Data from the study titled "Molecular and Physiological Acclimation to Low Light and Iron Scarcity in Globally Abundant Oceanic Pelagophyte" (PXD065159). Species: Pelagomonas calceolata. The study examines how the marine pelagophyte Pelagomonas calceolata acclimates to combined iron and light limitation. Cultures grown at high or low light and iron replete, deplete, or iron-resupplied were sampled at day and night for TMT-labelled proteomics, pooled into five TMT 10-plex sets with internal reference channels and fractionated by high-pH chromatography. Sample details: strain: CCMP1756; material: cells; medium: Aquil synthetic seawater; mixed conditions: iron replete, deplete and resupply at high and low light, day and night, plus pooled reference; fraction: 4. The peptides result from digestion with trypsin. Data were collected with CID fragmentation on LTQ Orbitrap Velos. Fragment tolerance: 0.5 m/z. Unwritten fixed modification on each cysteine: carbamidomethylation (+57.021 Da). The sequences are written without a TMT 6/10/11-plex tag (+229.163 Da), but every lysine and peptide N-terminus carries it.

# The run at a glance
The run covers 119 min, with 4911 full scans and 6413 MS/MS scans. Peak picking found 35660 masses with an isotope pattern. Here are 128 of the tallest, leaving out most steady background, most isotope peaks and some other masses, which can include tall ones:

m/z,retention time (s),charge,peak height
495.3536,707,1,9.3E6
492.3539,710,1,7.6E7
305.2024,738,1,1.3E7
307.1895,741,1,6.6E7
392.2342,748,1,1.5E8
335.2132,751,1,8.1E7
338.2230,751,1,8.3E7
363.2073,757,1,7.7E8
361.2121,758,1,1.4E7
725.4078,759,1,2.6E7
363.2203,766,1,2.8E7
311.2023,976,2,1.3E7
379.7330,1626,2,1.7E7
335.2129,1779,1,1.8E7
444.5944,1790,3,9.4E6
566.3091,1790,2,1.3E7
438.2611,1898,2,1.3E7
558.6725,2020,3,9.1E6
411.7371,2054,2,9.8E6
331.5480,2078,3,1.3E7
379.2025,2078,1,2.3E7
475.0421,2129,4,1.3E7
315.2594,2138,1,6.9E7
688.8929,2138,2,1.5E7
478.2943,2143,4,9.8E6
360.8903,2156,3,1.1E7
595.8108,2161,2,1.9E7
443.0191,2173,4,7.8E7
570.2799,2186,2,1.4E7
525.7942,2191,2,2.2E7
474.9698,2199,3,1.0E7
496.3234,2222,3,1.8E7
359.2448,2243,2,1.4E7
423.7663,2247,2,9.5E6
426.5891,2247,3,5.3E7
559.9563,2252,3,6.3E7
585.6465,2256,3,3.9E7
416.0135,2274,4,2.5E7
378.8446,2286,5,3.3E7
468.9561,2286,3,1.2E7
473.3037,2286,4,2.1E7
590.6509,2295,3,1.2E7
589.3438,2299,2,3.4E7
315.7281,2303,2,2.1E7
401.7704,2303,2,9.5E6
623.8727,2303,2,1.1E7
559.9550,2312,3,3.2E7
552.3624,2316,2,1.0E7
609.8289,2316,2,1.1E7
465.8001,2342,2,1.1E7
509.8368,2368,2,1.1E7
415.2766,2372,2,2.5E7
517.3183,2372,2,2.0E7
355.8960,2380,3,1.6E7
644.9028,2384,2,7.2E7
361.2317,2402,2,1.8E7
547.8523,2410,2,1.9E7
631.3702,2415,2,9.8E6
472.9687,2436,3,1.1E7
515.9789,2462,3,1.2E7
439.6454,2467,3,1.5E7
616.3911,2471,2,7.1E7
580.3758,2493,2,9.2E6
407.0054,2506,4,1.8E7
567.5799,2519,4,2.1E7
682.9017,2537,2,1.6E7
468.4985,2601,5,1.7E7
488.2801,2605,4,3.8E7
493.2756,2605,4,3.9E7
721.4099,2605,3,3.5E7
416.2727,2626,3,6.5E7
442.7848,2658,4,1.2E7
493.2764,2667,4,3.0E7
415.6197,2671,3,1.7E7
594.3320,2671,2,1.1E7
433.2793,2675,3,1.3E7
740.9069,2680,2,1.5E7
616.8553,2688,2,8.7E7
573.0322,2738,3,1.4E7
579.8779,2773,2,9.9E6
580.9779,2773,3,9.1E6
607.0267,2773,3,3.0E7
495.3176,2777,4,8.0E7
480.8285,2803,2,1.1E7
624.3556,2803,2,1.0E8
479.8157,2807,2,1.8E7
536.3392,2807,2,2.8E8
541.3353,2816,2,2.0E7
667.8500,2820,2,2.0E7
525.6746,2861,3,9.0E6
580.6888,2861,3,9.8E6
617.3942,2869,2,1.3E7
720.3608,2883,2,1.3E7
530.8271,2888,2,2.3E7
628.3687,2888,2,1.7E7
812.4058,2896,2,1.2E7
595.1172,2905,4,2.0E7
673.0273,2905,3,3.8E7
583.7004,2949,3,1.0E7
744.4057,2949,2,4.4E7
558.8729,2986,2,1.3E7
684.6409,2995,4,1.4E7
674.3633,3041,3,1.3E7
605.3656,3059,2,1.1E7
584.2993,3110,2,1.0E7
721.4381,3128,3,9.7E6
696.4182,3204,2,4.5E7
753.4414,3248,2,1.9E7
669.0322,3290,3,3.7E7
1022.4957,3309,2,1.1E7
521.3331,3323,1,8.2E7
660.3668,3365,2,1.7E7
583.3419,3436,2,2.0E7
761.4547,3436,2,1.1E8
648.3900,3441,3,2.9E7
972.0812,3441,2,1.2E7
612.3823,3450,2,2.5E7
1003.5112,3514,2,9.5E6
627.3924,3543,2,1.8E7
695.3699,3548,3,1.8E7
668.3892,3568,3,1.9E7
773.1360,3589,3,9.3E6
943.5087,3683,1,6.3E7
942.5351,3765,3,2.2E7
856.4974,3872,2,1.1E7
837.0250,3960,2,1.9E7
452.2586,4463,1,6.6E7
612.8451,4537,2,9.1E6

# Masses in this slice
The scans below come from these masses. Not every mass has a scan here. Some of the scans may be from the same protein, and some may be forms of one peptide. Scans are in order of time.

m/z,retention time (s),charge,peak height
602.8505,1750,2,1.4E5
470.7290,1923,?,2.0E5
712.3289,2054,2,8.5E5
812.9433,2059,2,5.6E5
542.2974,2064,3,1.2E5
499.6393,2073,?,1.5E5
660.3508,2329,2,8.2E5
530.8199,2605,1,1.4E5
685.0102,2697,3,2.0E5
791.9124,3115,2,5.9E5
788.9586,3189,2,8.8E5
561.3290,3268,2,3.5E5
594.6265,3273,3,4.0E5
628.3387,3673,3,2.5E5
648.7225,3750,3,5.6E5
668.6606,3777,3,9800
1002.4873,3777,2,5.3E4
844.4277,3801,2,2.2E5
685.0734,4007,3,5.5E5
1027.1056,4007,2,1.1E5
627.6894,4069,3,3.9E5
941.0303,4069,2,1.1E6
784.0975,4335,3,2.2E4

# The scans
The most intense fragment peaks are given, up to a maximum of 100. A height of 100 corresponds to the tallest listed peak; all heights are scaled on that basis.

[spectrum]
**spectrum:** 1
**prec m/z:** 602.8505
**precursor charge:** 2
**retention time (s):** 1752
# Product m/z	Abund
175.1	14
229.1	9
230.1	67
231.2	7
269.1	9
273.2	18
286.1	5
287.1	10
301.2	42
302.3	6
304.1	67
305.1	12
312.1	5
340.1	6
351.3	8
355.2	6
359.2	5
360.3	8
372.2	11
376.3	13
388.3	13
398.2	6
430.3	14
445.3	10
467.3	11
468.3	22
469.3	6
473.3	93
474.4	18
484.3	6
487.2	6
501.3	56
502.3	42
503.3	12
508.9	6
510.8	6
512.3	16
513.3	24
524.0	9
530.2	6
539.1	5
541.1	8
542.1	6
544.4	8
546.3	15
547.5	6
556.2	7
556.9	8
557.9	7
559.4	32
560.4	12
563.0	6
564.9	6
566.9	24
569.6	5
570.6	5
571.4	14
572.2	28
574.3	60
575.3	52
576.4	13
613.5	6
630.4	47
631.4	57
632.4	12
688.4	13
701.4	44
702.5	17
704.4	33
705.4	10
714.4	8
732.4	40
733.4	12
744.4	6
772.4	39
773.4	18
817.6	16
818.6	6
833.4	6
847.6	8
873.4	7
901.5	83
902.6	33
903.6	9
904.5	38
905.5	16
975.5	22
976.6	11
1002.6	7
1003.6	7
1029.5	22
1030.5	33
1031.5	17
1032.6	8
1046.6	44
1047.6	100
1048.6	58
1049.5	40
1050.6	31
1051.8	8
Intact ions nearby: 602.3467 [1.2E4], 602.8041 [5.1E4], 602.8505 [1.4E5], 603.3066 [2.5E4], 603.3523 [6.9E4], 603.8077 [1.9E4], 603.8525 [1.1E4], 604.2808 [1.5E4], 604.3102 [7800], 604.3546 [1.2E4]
Matches:
1. ASGEGTPK - 0.85
From: Uncharacterized protein (PCAL00307_LOCUS2350, A0A7S3ZLP9)
Peak annotations: 273.2: a1; 301.2: b1; 359.2: y1-NH3; 360.3: a2; 376.3: y1; 388.3: b2; 445.3: b3; 473.3: y2; 474.4: y2 isotope; 546.3: a4; 574.3: y3 or b4; 631.4: y4; 632.4: y4 isotope; 714.4: b6-H2O; 732.4: b6; 733.4: b6 isotope; 817.6: y6; 818.6: y6 isotope; 904.5: y7; 905.5: y7 isotope

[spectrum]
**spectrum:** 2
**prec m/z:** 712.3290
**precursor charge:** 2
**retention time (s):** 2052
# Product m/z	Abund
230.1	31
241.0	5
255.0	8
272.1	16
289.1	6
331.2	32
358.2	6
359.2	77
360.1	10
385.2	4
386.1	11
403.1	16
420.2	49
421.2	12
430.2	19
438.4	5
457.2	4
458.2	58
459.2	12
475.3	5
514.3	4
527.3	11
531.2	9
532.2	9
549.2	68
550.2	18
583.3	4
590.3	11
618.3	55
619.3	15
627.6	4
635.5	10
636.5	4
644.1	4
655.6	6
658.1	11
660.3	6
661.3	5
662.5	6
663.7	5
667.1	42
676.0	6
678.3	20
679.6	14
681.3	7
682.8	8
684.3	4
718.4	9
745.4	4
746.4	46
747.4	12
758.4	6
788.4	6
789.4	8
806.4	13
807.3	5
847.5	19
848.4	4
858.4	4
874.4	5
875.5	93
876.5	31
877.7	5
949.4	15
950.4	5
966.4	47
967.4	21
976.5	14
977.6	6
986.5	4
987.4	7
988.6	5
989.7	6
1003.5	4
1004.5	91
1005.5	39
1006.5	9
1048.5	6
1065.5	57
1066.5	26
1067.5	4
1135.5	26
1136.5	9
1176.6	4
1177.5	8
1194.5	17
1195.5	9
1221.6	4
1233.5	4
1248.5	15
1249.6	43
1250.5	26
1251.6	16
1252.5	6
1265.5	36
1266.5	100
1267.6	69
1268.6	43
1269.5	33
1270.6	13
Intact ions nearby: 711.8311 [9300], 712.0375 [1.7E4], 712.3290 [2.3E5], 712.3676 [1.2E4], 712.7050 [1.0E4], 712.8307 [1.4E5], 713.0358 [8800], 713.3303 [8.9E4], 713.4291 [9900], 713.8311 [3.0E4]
Matches:
1. EVCQEEMNR - 0.99
From: Myb-like domain-containing protein (PECAL_5P21380, A0A8J2SW60)
Peak annotations: 272.1: y2-NH3; 289.1: y2; 331.2: a1; 359.2: b1; 360.1: b1 isotope; 420.2: y3; 421.2: y3 isotope; 430.2: a2; 458.2: b2; 459.2: b2 isotope; 531.2: y4-H2O; 532.2: y4-NH3; 549.2: y4; 550.2: y4 isotope; 590.3: a3; 618.3: b3; 619.3: b3 isotope; 660.3: y5-H2O; 678.3: y5; 718.4: a4; 746.4: b4; 747.4: b4 isotope; 788.4: y6-H2O; 789.4: y6-NH3; 806.4: y6; 807.3: y6 isotope; 858.4: b5-NH3; 875.5: b5; 876.5: b5 isotope; 949.4: y7-NH3; 950.4: y7-NH3 isotope; 966.4: y7; 967.4: y7 isotope; 976.5: a6; 986.5: b6-H2O; 987.4: b6-NH3; 988.6: b6-NH3 isotope; 1004.5: b6; 1005.5: b6 isotope; 1065.5: y8; 1066.5: y8 isotope; 1135.5: b7; 1136.5: b7 isotope; 1249.6: b8; 1250.5: b8 isotope

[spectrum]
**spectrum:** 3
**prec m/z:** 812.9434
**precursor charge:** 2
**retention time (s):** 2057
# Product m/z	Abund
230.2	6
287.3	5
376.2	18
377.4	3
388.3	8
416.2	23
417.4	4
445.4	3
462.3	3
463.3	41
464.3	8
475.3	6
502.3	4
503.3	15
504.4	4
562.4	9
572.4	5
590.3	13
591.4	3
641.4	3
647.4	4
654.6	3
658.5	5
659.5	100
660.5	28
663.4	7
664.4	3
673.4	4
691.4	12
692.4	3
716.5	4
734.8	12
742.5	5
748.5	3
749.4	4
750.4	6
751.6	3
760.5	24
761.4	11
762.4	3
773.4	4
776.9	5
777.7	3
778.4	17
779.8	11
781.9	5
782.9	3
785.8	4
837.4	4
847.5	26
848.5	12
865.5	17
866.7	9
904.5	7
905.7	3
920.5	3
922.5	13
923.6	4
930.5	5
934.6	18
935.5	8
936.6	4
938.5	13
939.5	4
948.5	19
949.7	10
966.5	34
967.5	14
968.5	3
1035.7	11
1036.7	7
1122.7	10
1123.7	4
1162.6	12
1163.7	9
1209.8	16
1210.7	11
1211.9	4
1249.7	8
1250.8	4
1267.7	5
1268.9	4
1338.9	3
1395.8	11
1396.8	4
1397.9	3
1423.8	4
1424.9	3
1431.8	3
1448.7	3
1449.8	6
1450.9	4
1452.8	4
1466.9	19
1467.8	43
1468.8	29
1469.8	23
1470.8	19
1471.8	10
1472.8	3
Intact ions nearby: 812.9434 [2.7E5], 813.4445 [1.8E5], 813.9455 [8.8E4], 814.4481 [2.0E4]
Matches:
1. GESSTSSTPVSK - 0.99
From: Thioredoxin domain-containing protein (PECAL_2P14170, A0A8J2WH89)
Peak annotations: 287.3: b1; 376.2: y1; 377.4: y1 isotope; 388.3: a2; 416.2: b2; 417.4: b2 isotope; 445.4: y2-H2O; 463.3: y2; 464.3: y2 isotope; 475.3: a3; 503.3: b3; 504.4: b3 isotope; 562.4: y3 or a4; 572.4: b4-H2O; 590.3: b4; 591.4: b4 isotope; 641.4: y4-H2O; 659.5: y4; 660.5: y4 isotope; 663.4: a5; 673.4: b5-H2O; 691.4: b5; 692.4: b5 isotope; 742.5: y5-H2O; 750.4: a6; 760.5: y5; 761.4: y5 isotope; 778.4: b6; 837.4: a7; 847.5: y6; 848.5: y6 isotope; 865.5: b7; 866.7: b7 isotope; 934.6: y7; 935.5: y7 isotope; 938.5: a8; 948.5: b8-H2O; 966.5: b8; 967.5: b8 isotope; 1035.7: y8; 1036.7: y8 isotope; 1122.7: y9; 1123.7: y9 isotope; 1162.6: b10; 1163.7: b10 isotope; 1209.8: y10; 1210.7: y10 isotope; 1249.7: b11; 1250.8: b11 isotope

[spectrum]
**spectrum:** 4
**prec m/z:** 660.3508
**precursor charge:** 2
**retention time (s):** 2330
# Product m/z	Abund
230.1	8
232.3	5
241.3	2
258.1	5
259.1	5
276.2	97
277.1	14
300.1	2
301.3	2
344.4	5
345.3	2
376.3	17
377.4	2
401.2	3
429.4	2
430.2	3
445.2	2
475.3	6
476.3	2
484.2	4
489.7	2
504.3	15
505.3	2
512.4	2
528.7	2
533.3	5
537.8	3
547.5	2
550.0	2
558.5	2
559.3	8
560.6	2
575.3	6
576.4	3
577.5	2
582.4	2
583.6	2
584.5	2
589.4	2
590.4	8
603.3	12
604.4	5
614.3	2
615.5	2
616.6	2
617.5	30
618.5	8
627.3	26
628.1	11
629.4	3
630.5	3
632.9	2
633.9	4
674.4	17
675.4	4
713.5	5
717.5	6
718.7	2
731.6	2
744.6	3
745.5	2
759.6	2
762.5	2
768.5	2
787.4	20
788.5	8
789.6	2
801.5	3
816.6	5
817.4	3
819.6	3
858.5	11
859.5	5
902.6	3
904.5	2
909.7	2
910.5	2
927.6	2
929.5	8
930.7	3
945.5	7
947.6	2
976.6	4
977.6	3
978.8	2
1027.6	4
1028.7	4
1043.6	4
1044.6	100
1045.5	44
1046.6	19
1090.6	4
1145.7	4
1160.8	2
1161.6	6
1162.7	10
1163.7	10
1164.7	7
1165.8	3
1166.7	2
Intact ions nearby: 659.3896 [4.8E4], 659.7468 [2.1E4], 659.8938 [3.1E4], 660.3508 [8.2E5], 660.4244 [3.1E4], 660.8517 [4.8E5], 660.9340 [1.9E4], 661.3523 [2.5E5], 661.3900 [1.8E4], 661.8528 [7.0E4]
Matches:
1. NCVAIAADTR - 0.99
From: Proteasome subunit beta (PCAL00307_LOCUS11046, A0A6U1HBX0)
Peak annotations: 276.2: y2; 445.2: y4-NH3; 504.3: b2; 505.3: b2 isotope; 533.3: y5; 575.3: a3; 603.3: b3; 604.4: b3 isotope; 629.4: y6-NH3; 674.4: b4; 675.4: b4 isotope; 717.5: y7; 718.7: y7 isotope; 787.4: b5; 788.5: b5 isotope; 816.6: y8; 817.4: y8 isotope; 858.5: b6; 859.5: b6 isotope; 929.5: b7; 930.7: b7 isotope; 1027.6: b8-NH3; 1044.6: b8; 1045.5: b8 isotope; 1145.7: b9

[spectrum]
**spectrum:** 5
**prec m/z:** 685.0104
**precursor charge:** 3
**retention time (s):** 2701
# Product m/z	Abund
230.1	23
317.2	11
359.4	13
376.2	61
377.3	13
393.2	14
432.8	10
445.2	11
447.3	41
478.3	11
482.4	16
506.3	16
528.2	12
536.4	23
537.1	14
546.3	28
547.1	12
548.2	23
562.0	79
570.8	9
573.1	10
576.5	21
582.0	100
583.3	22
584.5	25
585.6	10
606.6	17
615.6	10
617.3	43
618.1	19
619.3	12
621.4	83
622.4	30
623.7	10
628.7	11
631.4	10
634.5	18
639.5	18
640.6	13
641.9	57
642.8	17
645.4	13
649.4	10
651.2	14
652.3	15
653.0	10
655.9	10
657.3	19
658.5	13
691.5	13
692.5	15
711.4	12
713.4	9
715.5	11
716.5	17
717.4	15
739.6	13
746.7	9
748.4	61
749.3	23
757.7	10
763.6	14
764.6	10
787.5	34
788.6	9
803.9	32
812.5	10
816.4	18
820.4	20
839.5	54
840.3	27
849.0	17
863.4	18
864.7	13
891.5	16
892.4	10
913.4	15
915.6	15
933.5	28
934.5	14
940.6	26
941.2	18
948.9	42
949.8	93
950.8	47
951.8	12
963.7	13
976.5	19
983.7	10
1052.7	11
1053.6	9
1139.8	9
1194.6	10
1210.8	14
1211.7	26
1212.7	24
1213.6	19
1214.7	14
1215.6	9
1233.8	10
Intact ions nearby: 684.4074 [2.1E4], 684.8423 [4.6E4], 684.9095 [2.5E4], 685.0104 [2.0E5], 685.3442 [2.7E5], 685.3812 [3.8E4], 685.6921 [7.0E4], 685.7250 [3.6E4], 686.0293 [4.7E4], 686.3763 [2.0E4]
Matches:
1. AESAEVM(ox)QAAEDEAK - 0.90
From: Myb-like domain-containing protein (PECAL_5P21380, A0A8J2SW60)
Peak annotations: 376.2: y1; 377.3: y1 isotope; 447.3: y2; 576.5: y3; 582.0: b9^2+; 617.3: b10^2+; 691.5: y4; 739.6: b12^2+; 803.9: b13^2+; 812.5: y13^2+; 816.4: b6; 820.4: y5; 839.5: b14^2+; 891.5: y6; 892.4: y6 isotope

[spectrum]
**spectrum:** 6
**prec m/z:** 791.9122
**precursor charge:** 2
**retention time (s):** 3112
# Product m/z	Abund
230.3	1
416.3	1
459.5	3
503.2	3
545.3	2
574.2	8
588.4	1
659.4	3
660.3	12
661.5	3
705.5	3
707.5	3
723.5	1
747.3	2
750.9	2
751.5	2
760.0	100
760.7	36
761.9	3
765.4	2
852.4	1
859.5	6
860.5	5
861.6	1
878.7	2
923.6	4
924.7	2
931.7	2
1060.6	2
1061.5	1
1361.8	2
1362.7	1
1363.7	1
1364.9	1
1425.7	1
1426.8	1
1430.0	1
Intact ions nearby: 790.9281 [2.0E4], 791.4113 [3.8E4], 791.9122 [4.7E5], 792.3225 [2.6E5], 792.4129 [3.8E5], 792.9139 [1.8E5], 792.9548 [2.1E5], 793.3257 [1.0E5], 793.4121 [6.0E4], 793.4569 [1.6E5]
Matches:
1. WEDSIAEM(ox)K - 0.90
From: Uncharacterized protein (PECAL_6P00750, A0A8J2X329)
Peak annotations: 545.3: b2; 660.3: b3; 661.5: b3 isotope; 705.5: y4-H2O; 923.6: y6; 924.7: y6 isotope; 1060.6: b7; 1061.5: b7 isotope

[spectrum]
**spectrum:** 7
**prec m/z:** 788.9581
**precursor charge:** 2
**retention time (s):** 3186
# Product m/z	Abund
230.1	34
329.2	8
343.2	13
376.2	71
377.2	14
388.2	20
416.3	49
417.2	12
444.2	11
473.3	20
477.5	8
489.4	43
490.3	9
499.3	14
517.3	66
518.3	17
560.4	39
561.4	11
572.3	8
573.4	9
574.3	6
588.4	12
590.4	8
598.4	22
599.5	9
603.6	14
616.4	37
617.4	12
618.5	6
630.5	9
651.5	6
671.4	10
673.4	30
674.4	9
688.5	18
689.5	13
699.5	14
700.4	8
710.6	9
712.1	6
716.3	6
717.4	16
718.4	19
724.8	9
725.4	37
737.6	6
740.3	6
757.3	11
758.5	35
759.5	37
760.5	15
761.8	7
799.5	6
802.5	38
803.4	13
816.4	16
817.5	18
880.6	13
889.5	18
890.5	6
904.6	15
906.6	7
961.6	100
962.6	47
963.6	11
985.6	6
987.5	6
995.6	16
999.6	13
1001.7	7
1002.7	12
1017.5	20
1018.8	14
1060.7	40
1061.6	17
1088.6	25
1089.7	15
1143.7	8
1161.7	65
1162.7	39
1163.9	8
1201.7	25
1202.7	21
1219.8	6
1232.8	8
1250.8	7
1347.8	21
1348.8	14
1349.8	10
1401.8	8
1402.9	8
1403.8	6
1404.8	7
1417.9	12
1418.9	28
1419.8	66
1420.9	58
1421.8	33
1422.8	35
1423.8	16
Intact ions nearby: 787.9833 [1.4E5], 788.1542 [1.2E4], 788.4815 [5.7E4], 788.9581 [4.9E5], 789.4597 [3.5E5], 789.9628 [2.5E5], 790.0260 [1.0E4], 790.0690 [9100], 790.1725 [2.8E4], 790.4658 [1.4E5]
Matches:
1. WTVGESQALK - 0.99
From: Myb-like domain-containing protein (PECAL_5P21380, A0A8J2SW60)
Peak annotations: 376.2: y1; 377.2: y1 isotope; 388.2: a1 or y5^2+; 416.3: b1; 417.2: b1 isotope; 489.4: y2 or a2; 499.3: b2-H2O; 517.3: b2; 518.3: b2 isotope; 560.4: y3; 561.4: y3 isotope; 588.4: a3; 598.4: b3-H2O; 599.5: b3-H2O isotope; 616.4: b3; 617.4: b3 isotope; 671.4: y4-NH3; 673.4: b4; 674.4: b4 isotope; 688.5: y4; 758.5: y5-NH3; 802.5: b5; 803.4: b5 isotope; 889.5: b6; 890.5: b6 isotope; 904.6: y6; 961.6: y7; 962.6: y7 isotope; 999.6: b7-H2O; 1017.5: b7; 1060.7: y8; 1061.6: y8 isotope; 1088.6: b8; 1089.7: b8 isotope; 1143.7: y9-H2O; 1161.7: y9; 1162.7: y9 isotope; 1201.7: b9; 1202.7: b9 isotope

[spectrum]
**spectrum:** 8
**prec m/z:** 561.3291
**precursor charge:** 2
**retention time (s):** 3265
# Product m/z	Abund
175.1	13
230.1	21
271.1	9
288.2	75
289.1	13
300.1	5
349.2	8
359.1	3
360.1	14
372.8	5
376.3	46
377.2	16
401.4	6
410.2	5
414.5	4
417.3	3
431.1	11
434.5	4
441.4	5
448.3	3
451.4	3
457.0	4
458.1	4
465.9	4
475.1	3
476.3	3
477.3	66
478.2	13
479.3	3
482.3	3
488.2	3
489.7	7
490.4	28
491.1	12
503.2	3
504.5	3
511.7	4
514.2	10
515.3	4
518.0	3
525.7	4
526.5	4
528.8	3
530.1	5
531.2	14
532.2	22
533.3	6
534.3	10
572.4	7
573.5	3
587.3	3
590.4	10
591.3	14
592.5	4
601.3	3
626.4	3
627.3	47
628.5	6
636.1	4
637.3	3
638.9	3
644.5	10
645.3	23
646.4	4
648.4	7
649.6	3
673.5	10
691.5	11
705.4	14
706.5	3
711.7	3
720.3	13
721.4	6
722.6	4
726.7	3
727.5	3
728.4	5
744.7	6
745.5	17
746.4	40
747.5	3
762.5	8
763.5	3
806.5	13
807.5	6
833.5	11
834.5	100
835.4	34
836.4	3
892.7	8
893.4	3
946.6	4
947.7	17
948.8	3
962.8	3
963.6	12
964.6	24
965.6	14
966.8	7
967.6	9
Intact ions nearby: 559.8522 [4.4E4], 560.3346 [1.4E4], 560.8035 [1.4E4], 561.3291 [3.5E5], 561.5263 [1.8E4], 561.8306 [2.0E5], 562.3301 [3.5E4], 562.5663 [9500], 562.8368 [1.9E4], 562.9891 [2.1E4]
Matches:
1. FTLGGEIR - 0.90
From: FYVE-type domain-containing protein (PECAL_5P26990, A0A8J2SYQ8)
Peak annotations: 175.1: y1; 271.1: y2-NH3; 288.2: y2; 349.2: a1; 377.2: b1; 417.3: y3; 478.2: b2; 479.3: b2 isotope; 531.2: y5; 591.3: b3; 592.5: b3 isotope; 644.5: y6; 648.4: b4; 649.6: b4 isotope; 705.4: b5; 706.5: b5 isotope; 728.4: y7-NH3; 745.5: y7; 834.5: b6; 835.4: b6 isotope

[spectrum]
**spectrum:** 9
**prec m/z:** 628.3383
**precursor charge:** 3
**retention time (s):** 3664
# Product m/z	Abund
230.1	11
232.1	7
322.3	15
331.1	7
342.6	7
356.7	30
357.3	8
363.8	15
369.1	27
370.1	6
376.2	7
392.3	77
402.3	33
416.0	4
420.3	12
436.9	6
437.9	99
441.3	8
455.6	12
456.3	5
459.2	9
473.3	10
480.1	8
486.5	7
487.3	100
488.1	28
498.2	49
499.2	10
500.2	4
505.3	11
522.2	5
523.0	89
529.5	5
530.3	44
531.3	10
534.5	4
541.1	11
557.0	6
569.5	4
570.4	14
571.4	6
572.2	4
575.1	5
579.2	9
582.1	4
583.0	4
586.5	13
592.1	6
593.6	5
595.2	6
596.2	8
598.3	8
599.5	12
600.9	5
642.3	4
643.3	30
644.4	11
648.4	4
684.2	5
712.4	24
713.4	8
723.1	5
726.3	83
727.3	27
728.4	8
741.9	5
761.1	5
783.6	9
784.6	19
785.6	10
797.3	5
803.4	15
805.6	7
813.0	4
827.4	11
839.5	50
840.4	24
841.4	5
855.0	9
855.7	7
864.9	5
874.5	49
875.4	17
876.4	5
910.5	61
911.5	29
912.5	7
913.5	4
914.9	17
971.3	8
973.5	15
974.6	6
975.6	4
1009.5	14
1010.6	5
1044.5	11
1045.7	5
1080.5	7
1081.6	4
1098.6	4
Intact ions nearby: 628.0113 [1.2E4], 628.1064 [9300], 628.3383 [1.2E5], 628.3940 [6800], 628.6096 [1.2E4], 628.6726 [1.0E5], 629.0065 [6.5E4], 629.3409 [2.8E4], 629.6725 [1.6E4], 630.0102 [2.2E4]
Matches:
1. ASAALCAVALLDEHGR - 0.99
From: Thioredoxin domain-containing protein (PECAL_2P14170, A0A8J2WH89)
Peak annotations: 232.1: y2; 363.8: y6^2+; 369.1: y3; 402.3: b6^2+; 420.3: y7^2+; 437.9: b7^2+; 441.3: b3-H2O; 455.6: y8^2+; 459.2: b3; 487.3: b8^2+; 498.2: y4; 499.2: y4 isotope; 505.3: y9^2+; 523.0: b9^2+; 530.3: b4; 531.3: b4 isotope; 541.1: y10^2+; 570.4: b10-H2O^2+; 579.2: b10^2+; 595.2: y5-H2O; 596.2: y5-NH3; 643.3: b5; 644.4: b5 isotope; 726.3: y6; 727.3: y6 isotope; 803.4: b6; 839.5: y7; 840.4: y7 isotope; 855.0: b15^2+; 874.5: b7; 875.4: b7 isotope; 910.5: y8; 911.5: y8 isotope; 973.5: b8; 974.6: b8 isotope; 1009.5: y9; 1010.6: y9 isotope; 1044.5: b9; 1045.7: b9 isotope; 1080.5: y10; 1081.6: y10 isotope

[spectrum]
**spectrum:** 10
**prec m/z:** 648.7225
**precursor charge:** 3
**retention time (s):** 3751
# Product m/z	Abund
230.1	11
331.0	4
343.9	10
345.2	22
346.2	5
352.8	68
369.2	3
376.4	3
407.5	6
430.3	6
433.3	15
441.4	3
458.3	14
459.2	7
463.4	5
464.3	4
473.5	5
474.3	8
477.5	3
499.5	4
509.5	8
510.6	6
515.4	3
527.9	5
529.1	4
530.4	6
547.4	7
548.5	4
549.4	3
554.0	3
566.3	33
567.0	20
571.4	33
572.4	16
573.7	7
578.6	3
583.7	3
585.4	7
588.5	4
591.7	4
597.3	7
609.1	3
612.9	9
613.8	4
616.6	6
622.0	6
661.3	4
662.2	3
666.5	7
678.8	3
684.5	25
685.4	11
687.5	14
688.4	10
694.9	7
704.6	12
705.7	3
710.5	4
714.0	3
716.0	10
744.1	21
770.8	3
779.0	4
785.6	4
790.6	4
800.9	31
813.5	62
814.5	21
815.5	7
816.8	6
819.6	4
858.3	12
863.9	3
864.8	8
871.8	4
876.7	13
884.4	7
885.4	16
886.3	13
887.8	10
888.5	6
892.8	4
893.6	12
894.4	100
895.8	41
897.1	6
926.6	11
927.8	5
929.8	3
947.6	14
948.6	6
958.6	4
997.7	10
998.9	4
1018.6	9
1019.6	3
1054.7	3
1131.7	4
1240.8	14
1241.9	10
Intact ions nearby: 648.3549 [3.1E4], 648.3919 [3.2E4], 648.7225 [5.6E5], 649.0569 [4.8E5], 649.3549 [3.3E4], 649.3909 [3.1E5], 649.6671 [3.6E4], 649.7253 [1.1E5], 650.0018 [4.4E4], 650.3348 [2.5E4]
Matches:
1. DLLIEIAGADATKR - 0.99
From: GUN4-like domain-containing protein (PECAL_2P19340, A0A8J2WUJ4)
Peak annotations: 345.2: b1; 352.8: y4^2+; 430.3: a2; 458.3: b2; 474.3: y7^2+; 566.3: y9^2+; 571.4: b3; 572.4: b3 isotope; 666.5: b4-H2O; 684.5: b4; 685.4: b4 isotope; 687.5: y11^2+ or y4-NH3; 704.6: y4; 705.7: y4 isotope; 744.1: y12^2+; 800.9: y13^2+; 813.5: b5; 814.5: b5 isotope; 819.6: y5; 876.7: b13-H2O^2+; 885.4: b13^2+; 926.6: b6; 927.8: b6 isotope; 947.6: y7; 948.6: y7 isotope; 997.7: b7; 1018.6: y8; 1019.6: y8 isotope; 1054.7: b8; 1131.7: y9; 1240.8: b10; 1241.9: b10 isotope

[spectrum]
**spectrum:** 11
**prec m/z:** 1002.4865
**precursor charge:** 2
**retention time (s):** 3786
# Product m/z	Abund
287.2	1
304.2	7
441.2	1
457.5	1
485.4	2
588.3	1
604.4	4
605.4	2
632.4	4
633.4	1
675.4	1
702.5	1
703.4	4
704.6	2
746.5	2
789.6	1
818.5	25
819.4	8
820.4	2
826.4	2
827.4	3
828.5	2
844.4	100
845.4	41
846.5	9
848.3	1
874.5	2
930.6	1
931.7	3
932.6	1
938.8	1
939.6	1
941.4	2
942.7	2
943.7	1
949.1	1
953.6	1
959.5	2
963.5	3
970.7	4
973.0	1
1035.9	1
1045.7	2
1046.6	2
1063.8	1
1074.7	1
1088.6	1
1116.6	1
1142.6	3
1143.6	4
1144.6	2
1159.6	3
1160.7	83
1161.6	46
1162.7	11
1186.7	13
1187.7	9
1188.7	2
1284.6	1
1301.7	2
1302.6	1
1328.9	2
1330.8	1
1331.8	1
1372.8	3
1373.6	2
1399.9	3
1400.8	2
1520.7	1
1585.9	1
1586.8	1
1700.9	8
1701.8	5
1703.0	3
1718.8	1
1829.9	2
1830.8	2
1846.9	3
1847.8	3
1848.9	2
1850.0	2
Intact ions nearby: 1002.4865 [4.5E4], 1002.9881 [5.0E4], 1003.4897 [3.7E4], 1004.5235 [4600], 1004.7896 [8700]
Matches:
1. GPTFADLNDPAAWDER - 0.99
From: Thioredoxin domain-containing protein (PECAL_2P14170, A0A8J2WH89)
Peak annotations: 304.2: y2; 485.4: b3; 604.4: a4; 632.4: b4; 633.4: b4 isotope; 703.4: b5; 704.6: b5 isotope; 818.5: b6; 819.4: b6 isotope; 827.4: y7-NH3; 828.5: y7-NH3 isotope; 844.4: y7; 845.4: y7 isotope; 931.7: b7; 932.6: b7 isotope; 1045.7: b8; 1046.6: b8 isotope; 1142.6: b9-H2O; 1143.6: b9-NH3; 1144.6: b9-NH3 isotope; 1160.7: b9; 1161.6: b9 isotope; 1186.7: y10; 1187.7: y10 isotope; 1301.7: y11; 1302.6: y11 isotope; 1328.9: b11; 1372.8: y12; 1373.6: y12 isotope; 1399.9: b12; 1400.8: b12 isotope; 1700.9: b14; 1701.8: b14 isotope; 1829.9: b15; 1830.8: b15 isotope

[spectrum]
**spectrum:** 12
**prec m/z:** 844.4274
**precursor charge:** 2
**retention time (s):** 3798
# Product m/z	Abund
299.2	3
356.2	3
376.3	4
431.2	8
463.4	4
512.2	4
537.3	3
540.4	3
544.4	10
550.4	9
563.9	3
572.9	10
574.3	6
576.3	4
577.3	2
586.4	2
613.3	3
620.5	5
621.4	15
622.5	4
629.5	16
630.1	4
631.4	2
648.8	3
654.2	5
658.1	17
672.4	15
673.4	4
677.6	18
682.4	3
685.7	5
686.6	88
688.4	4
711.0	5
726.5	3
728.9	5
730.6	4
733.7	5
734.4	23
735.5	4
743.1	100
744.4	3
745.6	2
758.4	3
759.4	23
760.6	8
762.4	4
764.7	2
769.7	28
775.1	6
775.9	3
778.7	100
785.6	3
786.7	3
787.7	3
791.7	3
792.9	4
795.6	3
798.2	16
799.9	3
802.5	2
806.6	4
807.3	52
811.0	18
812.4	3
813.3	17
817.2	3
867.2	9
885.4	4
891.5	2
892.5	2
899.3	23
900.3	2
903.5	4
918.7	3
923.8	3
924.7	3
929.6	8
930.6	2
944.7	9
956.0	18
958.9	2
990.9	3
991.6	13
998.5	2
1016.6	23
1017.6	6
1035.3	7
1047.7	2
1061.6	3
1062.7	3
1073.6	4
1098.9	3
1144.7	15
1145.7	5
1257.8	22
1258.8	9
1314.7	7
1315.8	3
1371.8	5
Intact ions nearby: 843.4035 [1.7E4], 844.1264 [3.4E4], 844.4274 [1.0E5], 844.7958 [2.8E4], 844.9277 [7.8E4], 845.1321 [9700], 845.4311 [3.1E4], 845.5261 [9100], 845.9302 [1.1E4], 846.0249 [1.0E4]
Matches:
1. NDDGGASGLGALGGLAGG - 0.90
From: Phospholipid scramblase (PCAL00307_LOCUS1112, A0A7S4E281)
Peak annotations: 544.4: y7; 574.3: b3; 613.3: b4-H2O; 672.4: y9; 673.4: y9 isotope; 688.4: b5; 759.4: b6; 760.6: b6 isotope; 785.6: y10; 885.4: b8-H2O; 903.5: b8; 929.6: y12; 930.6: y12 isotope; 998.5: b9-H2O; 1016.6: b9; 1017.6: b9 isotope; 1073.6: b10; 1144.7: b11; 1145.7: b11 isotope; 1257.8: b12; 1258.8: b12 isotope; 1314.7: b13; 1315.8: b13 isotope; 1371.8: b14

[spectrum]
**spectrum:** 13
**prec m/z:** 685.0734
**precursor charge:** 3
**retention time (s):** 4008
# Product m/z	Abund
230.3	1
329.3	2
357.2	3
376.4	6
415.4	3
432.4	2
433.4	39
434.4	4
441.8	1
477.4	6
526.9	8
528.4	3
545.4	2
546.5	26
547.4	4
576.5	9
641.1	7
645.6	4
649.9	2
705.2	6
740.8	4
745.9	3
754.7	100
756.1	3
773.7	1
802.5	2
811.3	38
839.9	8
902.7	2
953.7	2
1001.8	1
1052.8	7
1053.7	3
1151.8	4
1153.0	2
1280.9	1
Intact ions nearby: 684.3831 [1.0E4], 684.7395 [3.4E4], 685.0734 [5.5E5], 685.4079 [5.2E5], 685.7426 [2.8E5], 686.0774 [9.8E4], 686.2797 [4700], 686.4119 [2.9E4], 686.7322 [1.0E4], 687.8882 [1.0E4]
Matches:
1. VPIDNNAVVEQVLGK - 0.99
From: Ribosomal protein L30 ferredoxin-like fold domain-containing protein (PCAL00307_LOCUS12608, A0A7S4E8W3)
Peak annotations: 329.3: b1; 376.4: y1; 415.4: y2-H2O; 433.4: y2; 434.4: y2 isotope; 477.4: b7^2+; 526.9: b8^2+; 528.4: y3-H2O; 546.5: y3; 547.4: y3 isotope; 576.5: b9^2+; 641.1: b10^2+; 645.6: y4; 705.2: b11^2+; 754.7: b12^2+; 773.7: y5; 811.3: b13^2+; 839.9: b14^2+; 902.7: y6; 953.7: b7; 1001.8: y7; 1052.8: b8; 1053.7: b8 isotope; 1151.8: b9; 1153.0: b9 isotope; 1280.9: b10

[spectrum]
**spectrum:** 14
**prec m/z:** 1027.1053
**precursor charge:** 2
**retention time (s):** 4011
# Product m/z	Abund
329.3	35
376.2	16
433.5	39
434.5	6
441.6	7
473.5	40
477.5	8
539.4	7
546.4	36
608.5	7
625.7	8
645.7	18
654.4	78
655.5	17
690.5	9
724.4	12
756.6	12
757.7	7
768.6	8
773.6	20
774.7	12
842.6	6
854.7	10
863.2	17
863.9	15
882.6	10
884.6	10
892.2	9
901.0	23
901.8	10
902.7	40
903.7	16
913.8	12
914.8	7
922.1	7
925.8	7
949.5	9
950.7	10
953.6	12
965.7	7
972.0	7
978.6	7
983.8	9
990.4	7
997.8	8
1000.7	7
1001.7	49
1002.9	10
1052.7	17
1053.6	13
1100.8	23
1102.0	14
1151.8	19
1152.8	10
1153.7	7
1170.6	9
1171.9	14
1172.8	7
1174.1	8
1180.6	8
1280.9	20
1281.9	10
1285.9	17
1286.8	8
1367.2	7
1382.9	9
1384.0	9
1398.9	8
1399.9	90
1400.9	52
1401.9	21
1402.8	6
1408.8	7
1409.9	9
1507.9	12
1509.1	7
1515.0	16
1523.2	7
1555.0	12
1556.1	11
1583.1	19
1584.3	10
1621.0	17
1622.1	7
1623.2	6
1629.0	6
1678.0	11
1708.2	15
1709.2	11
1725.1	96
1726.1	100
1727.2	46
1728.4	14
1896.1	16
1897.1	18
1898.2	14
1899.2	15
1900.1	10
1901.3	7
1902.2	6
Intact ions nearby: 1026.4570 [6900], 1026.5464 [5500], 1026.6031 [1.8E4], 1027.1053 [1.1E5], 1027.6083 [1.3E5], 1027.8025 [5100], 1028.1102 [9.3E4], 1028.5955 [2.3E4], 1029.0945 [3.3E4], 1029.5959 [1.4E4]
The same neutral mass as scan 13, at another charge and at about the same time. Shared peaks include that scan's b9, b10, y2, y3, y4, y5, y6 and y7.
Matches:
1. VPIDNNAVVEQVLGK - 0.99
From: Ribosomal protein L30 ferredoxin-like fold domain-containing protein (PCAL00307_LOCUS12608, A0A7S4E8W3)
Peak annotations: 329.3: b1; 433.5: y2; 434.5: y2 isotope; 539.4: b3; 546.4: y3; 645.7: y4; 654.4: b4; 655.5: b4 isotope; 756.6: y5-NH3; 757.7: y5-NH3 isotope; 768.6: b5; 773.6: y5; 774.7: y5 isotope; 863.2: y14^2+; 882.6: b6; 884.6: y6-H2O; 902.7: y6; 903.7: y6 isotope; 953.6: b7; 1001.7: y7; 1052.7: b8; 1053.6: b8 isotope; 1100.8: y8; 1102.0: y8 isotope; 1151.8: b9; 1152.8: b9 isotope; 1171.9: y9; 1172.8: y9 isotope; 1280.9: b10; 1281.9: b10 isotope; 1285.9: y10; 1286.8: y10 isotope; 1382.9: y11-NH3; 1384.0: y11-NH3 isotope; 1399.9: y11; 1400.9: y11 isotope; 1408.8: b11; 1507.9: b12; 1515.0: y12; 1621.0: b13; 1622.1: b13 isotope; 1678.0: b14; 1725.1: y14; 1726.1: y14 isotope

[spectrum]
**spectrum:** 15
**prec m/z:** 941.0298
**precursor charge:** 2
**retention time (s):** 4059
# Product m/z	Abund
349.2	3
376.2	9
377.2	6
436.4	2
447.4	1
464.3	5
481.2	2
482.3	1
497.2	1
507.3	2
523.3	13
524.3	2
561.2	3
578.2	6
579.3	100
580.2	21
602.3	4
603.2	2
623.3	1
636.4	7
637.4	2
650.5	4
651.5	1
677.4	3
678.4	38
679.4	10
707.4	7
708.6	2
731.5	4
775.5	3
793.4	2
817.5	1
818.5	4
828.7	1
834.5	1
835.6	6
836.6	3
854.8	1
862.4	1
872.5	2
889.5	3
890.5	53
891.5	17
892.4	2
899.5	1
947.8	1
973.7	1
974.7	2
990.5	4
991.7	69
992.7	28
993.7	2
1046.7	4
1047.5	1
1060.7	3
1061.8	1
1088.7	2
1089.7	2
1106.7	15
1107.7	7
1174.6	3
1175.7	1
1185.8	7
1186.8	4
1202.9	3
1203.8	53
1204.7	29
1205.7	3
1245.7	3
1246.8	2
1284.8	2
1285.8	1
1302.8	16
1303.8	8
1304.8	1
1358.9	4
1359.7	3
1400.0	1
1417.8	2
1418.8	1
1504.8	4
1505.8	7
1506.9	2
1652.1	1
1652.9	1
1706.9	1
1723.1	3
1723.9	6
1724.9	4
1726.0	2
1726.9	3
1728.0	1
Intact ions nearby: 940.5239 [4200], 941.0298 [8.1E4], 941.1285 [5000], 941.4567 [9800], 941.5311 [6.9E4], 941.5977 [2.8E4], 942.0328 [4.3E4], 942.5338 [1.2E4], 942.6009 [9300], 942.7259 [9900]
Matches:
1. FSDVPN(deam)GVQALFK - 0.99
From: Uncharacterized protein (PCAL00307_LOCUS10641, A0A7S3ZVC8)
Peak annotations: 376.2: y1; 436.4: a2; 464.3: b2; 523.3: y2; 524.3: y2 isotope; 561.2: b3-H2O; 579.3: b3; 580.2: b3 isotope; 602.3: y9^2+; 636.4: y3; 637.4: y3 isotope; 650.5: a4; 678.4: b4; 679.4: b4 isotope; 707.4: y4; 708.6: y4 isotope; 775.5: b5; 818.5: y5-NH3; 835.6: y5; 836.6: y5 isotope; 872.5: b6-H2O; 890.5: b6; 891.5: b6 isotope; 991.7: y7; 992.7: y7 isotope; 1046.7: b8; 1047.5: b8 isotope; 1089.7: y8-NH3; 1106.7: y8; 1107.7: y8 isotope; 1174.6: b9; 1175.7: b9 isotope; 1185.8: y9-H2O; 1203.8: y9; 1204.7: y9 isotope; 1245.7: b10; 1246.8: b10 isotope; 1284.8: y10-H2O; 1302.8: y10; 1303.8: y10 isotope; 1504.8: y12; 1505.8: b12; 1506.9: b12 isotope

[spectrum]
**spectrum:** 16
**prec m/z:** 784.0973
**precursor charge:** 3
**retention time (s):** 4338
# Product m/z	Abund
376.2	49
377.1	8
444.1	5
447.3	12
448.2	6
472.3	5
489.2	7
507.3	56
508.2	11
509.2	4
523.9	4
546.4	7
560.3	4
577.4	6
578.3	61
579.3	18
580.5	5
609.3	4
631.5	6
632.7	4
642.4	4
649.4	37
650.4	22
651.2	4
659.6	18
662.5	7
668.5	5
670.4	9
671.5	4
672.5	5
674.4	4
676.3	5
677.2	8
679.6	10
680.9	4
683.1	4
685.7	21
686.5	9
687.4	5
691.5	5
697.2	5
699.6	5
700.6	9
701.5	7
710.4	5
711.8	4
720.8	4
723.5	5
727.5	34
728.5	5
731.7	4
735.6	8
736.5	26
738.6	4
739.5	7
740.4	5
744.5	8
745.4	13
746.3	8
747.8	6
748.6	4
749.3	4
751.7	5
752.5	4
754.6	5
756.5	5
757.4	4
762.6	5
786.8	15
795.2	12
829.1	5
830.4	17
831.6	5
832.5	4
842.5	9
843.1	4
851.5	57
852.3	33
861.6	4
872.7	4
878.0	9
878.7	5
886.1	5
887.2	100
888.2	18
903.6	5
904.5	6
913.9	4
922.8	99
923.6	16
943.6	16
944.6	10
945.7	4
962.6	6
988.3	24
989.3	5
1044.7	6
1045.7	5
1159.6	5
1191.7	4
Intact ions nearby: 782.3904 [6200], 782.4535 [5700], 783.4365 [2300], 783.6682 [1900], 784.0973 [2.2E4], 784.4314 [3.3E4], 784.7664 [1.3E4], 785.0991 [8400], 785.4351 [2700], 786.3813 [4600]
Matches:
1. DVGPTMLTDGTATVIAAMK - 0.99
From: NAD(P)-binding domain-containing protein (PCAL00307_LOCUS19112, A0A7S4A4Y4)
Peak annotations: 376.2: y1; 377.1: y1 isotope; 489.2: y2-H2O; 507.3: y2; 508.2: y2 isotope; 560.3: y3-H2O; 578.3: y3; 579.3: y3 isotope; 649.4: y4; 659.6: b11^2+; 685.7: b12-H2O^2+; 736.5: b13-H2O^2+; 744.5: y5-H2O; 745.4: b13^2+ or y5-NH3; 795.2: b14^2+; 830.4: b6; 831.6: b6 isotope; 842.5: b15-H2O^2+; 851.5: b15^2+; 861.6: y6; 878.0: b16-H2O^2+; 887.2: b16^2+; 922.8: b17^2+; 943.6: b7; 962.6: y7; 988.3: b18^2+; 1159.6: b9; 1191.7: y10

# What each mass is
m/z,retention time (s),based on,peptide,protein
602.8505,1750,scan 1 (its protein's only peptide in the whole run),ASGEGTPK,Uncharacterized protein (A0A7S3ZLP9) (rests on one peptide)
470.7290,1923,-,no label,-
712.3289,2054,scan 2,EVCQEEMNR,Myb-like domain-containing protein (A0A8J2SW60)
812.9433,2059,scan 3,GESSTSSTPVSK,Thioredoxin domain-containing protein (A0A8J2WH89)
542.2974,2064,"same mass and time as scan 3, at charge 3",GESSTSSTPVSK,Thioredoxin domain-containing protein (A0A8J2WH89)
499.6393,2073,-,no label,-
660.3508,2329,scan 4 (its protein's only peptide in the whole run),NCVAIAADTR,Proteasome subunit beta (A0A6U1HBX0) (rests on one peptide)
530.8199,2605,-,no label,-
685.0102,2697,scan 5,AESAEVM(ox)QAAEDEAK,Myb-like domain-containing protein (A0A8J2SW60)
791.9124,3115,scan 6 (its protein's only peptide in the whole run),WEDSIAEM(ox)K,Uncharacterized protein (A0A8J2X329) (rests on one peptide)
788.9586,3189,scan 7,WTVGESQALK,Myb-like domain-containing protein (A0A8J2SW60)
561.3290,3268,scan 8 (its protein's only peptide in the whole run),FTLGGEIR,FYVE-type domain-containing protein (A0A8J2SYQ8) (rests on one peptide)
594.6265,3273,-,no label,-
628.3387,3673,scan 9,ASAALCAVALLDEHGR,Thioredoxin domain-containing protein (A0A8J2WH89)
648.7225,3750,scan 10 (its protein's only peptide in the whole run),DLLIEIAGADATKR,GUN4-like domain-containing protein (A0A8J2WUJ4) (rests on one peptide)
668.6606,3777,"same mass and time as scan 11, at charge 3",GPTFADLNDPAAWDER,Thioredoxin domain-containing protein (A0A8J2WH89)
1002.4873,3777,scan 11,GPTFADLNDPAAWDER,Thioredoxin domain-containing protein (A0A8J2WH89)
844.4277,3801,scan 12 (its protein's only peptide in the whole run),NDDGGASGLGALGGLAGG,Phospholipid scramblase (A0A7S4E281) (rests on one peptide)
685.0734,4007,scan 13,VPIDNNAVVEQVLGK,Ribosomal protein L30 ferredoxin-like fold domain-containing protein (A0A7S4E8W3)
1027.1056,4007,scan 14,VPIDNNAVVEQVLGK,Ribosomal protein L30 ferredoxin-like fold domain-containing protein (A0A7S4E8W3)
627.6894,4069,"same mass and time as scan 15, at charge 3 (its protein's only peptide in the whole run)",FSDVPN(deam)GVQALFK,Uncharacterized protein (A0A7S3ZVC8) (rests on one peptide)
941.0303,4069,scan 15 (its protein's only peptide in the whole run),FSDVPN(deam)GVQALFK,Uncharacterized protein (A0A7S3ZVC8) (rests on one peptide)
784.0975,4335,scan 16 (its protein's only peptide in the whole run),DVGPTMLTDGTATVIAAMK,NAD(P)-binding domain-containing protein (A0A7S4A4Y4) (rests on one peptide)

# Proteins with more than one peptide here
- Scans 2, 5 and 7: 3 peptides of Myb-like domain-containing protein (PECAL_5P21380, A0A8J2SW60). These scans cover residues 61-69, 127-141 and 198-207 of its 403 residues.
- Scans 3, 9 and 11: 3 peptides of Thioredoxin domain-containing protein (PECAL_2P14170, A0A8J2WH89). These scans cover residues 540-567 and 572-587 of its 762 residues.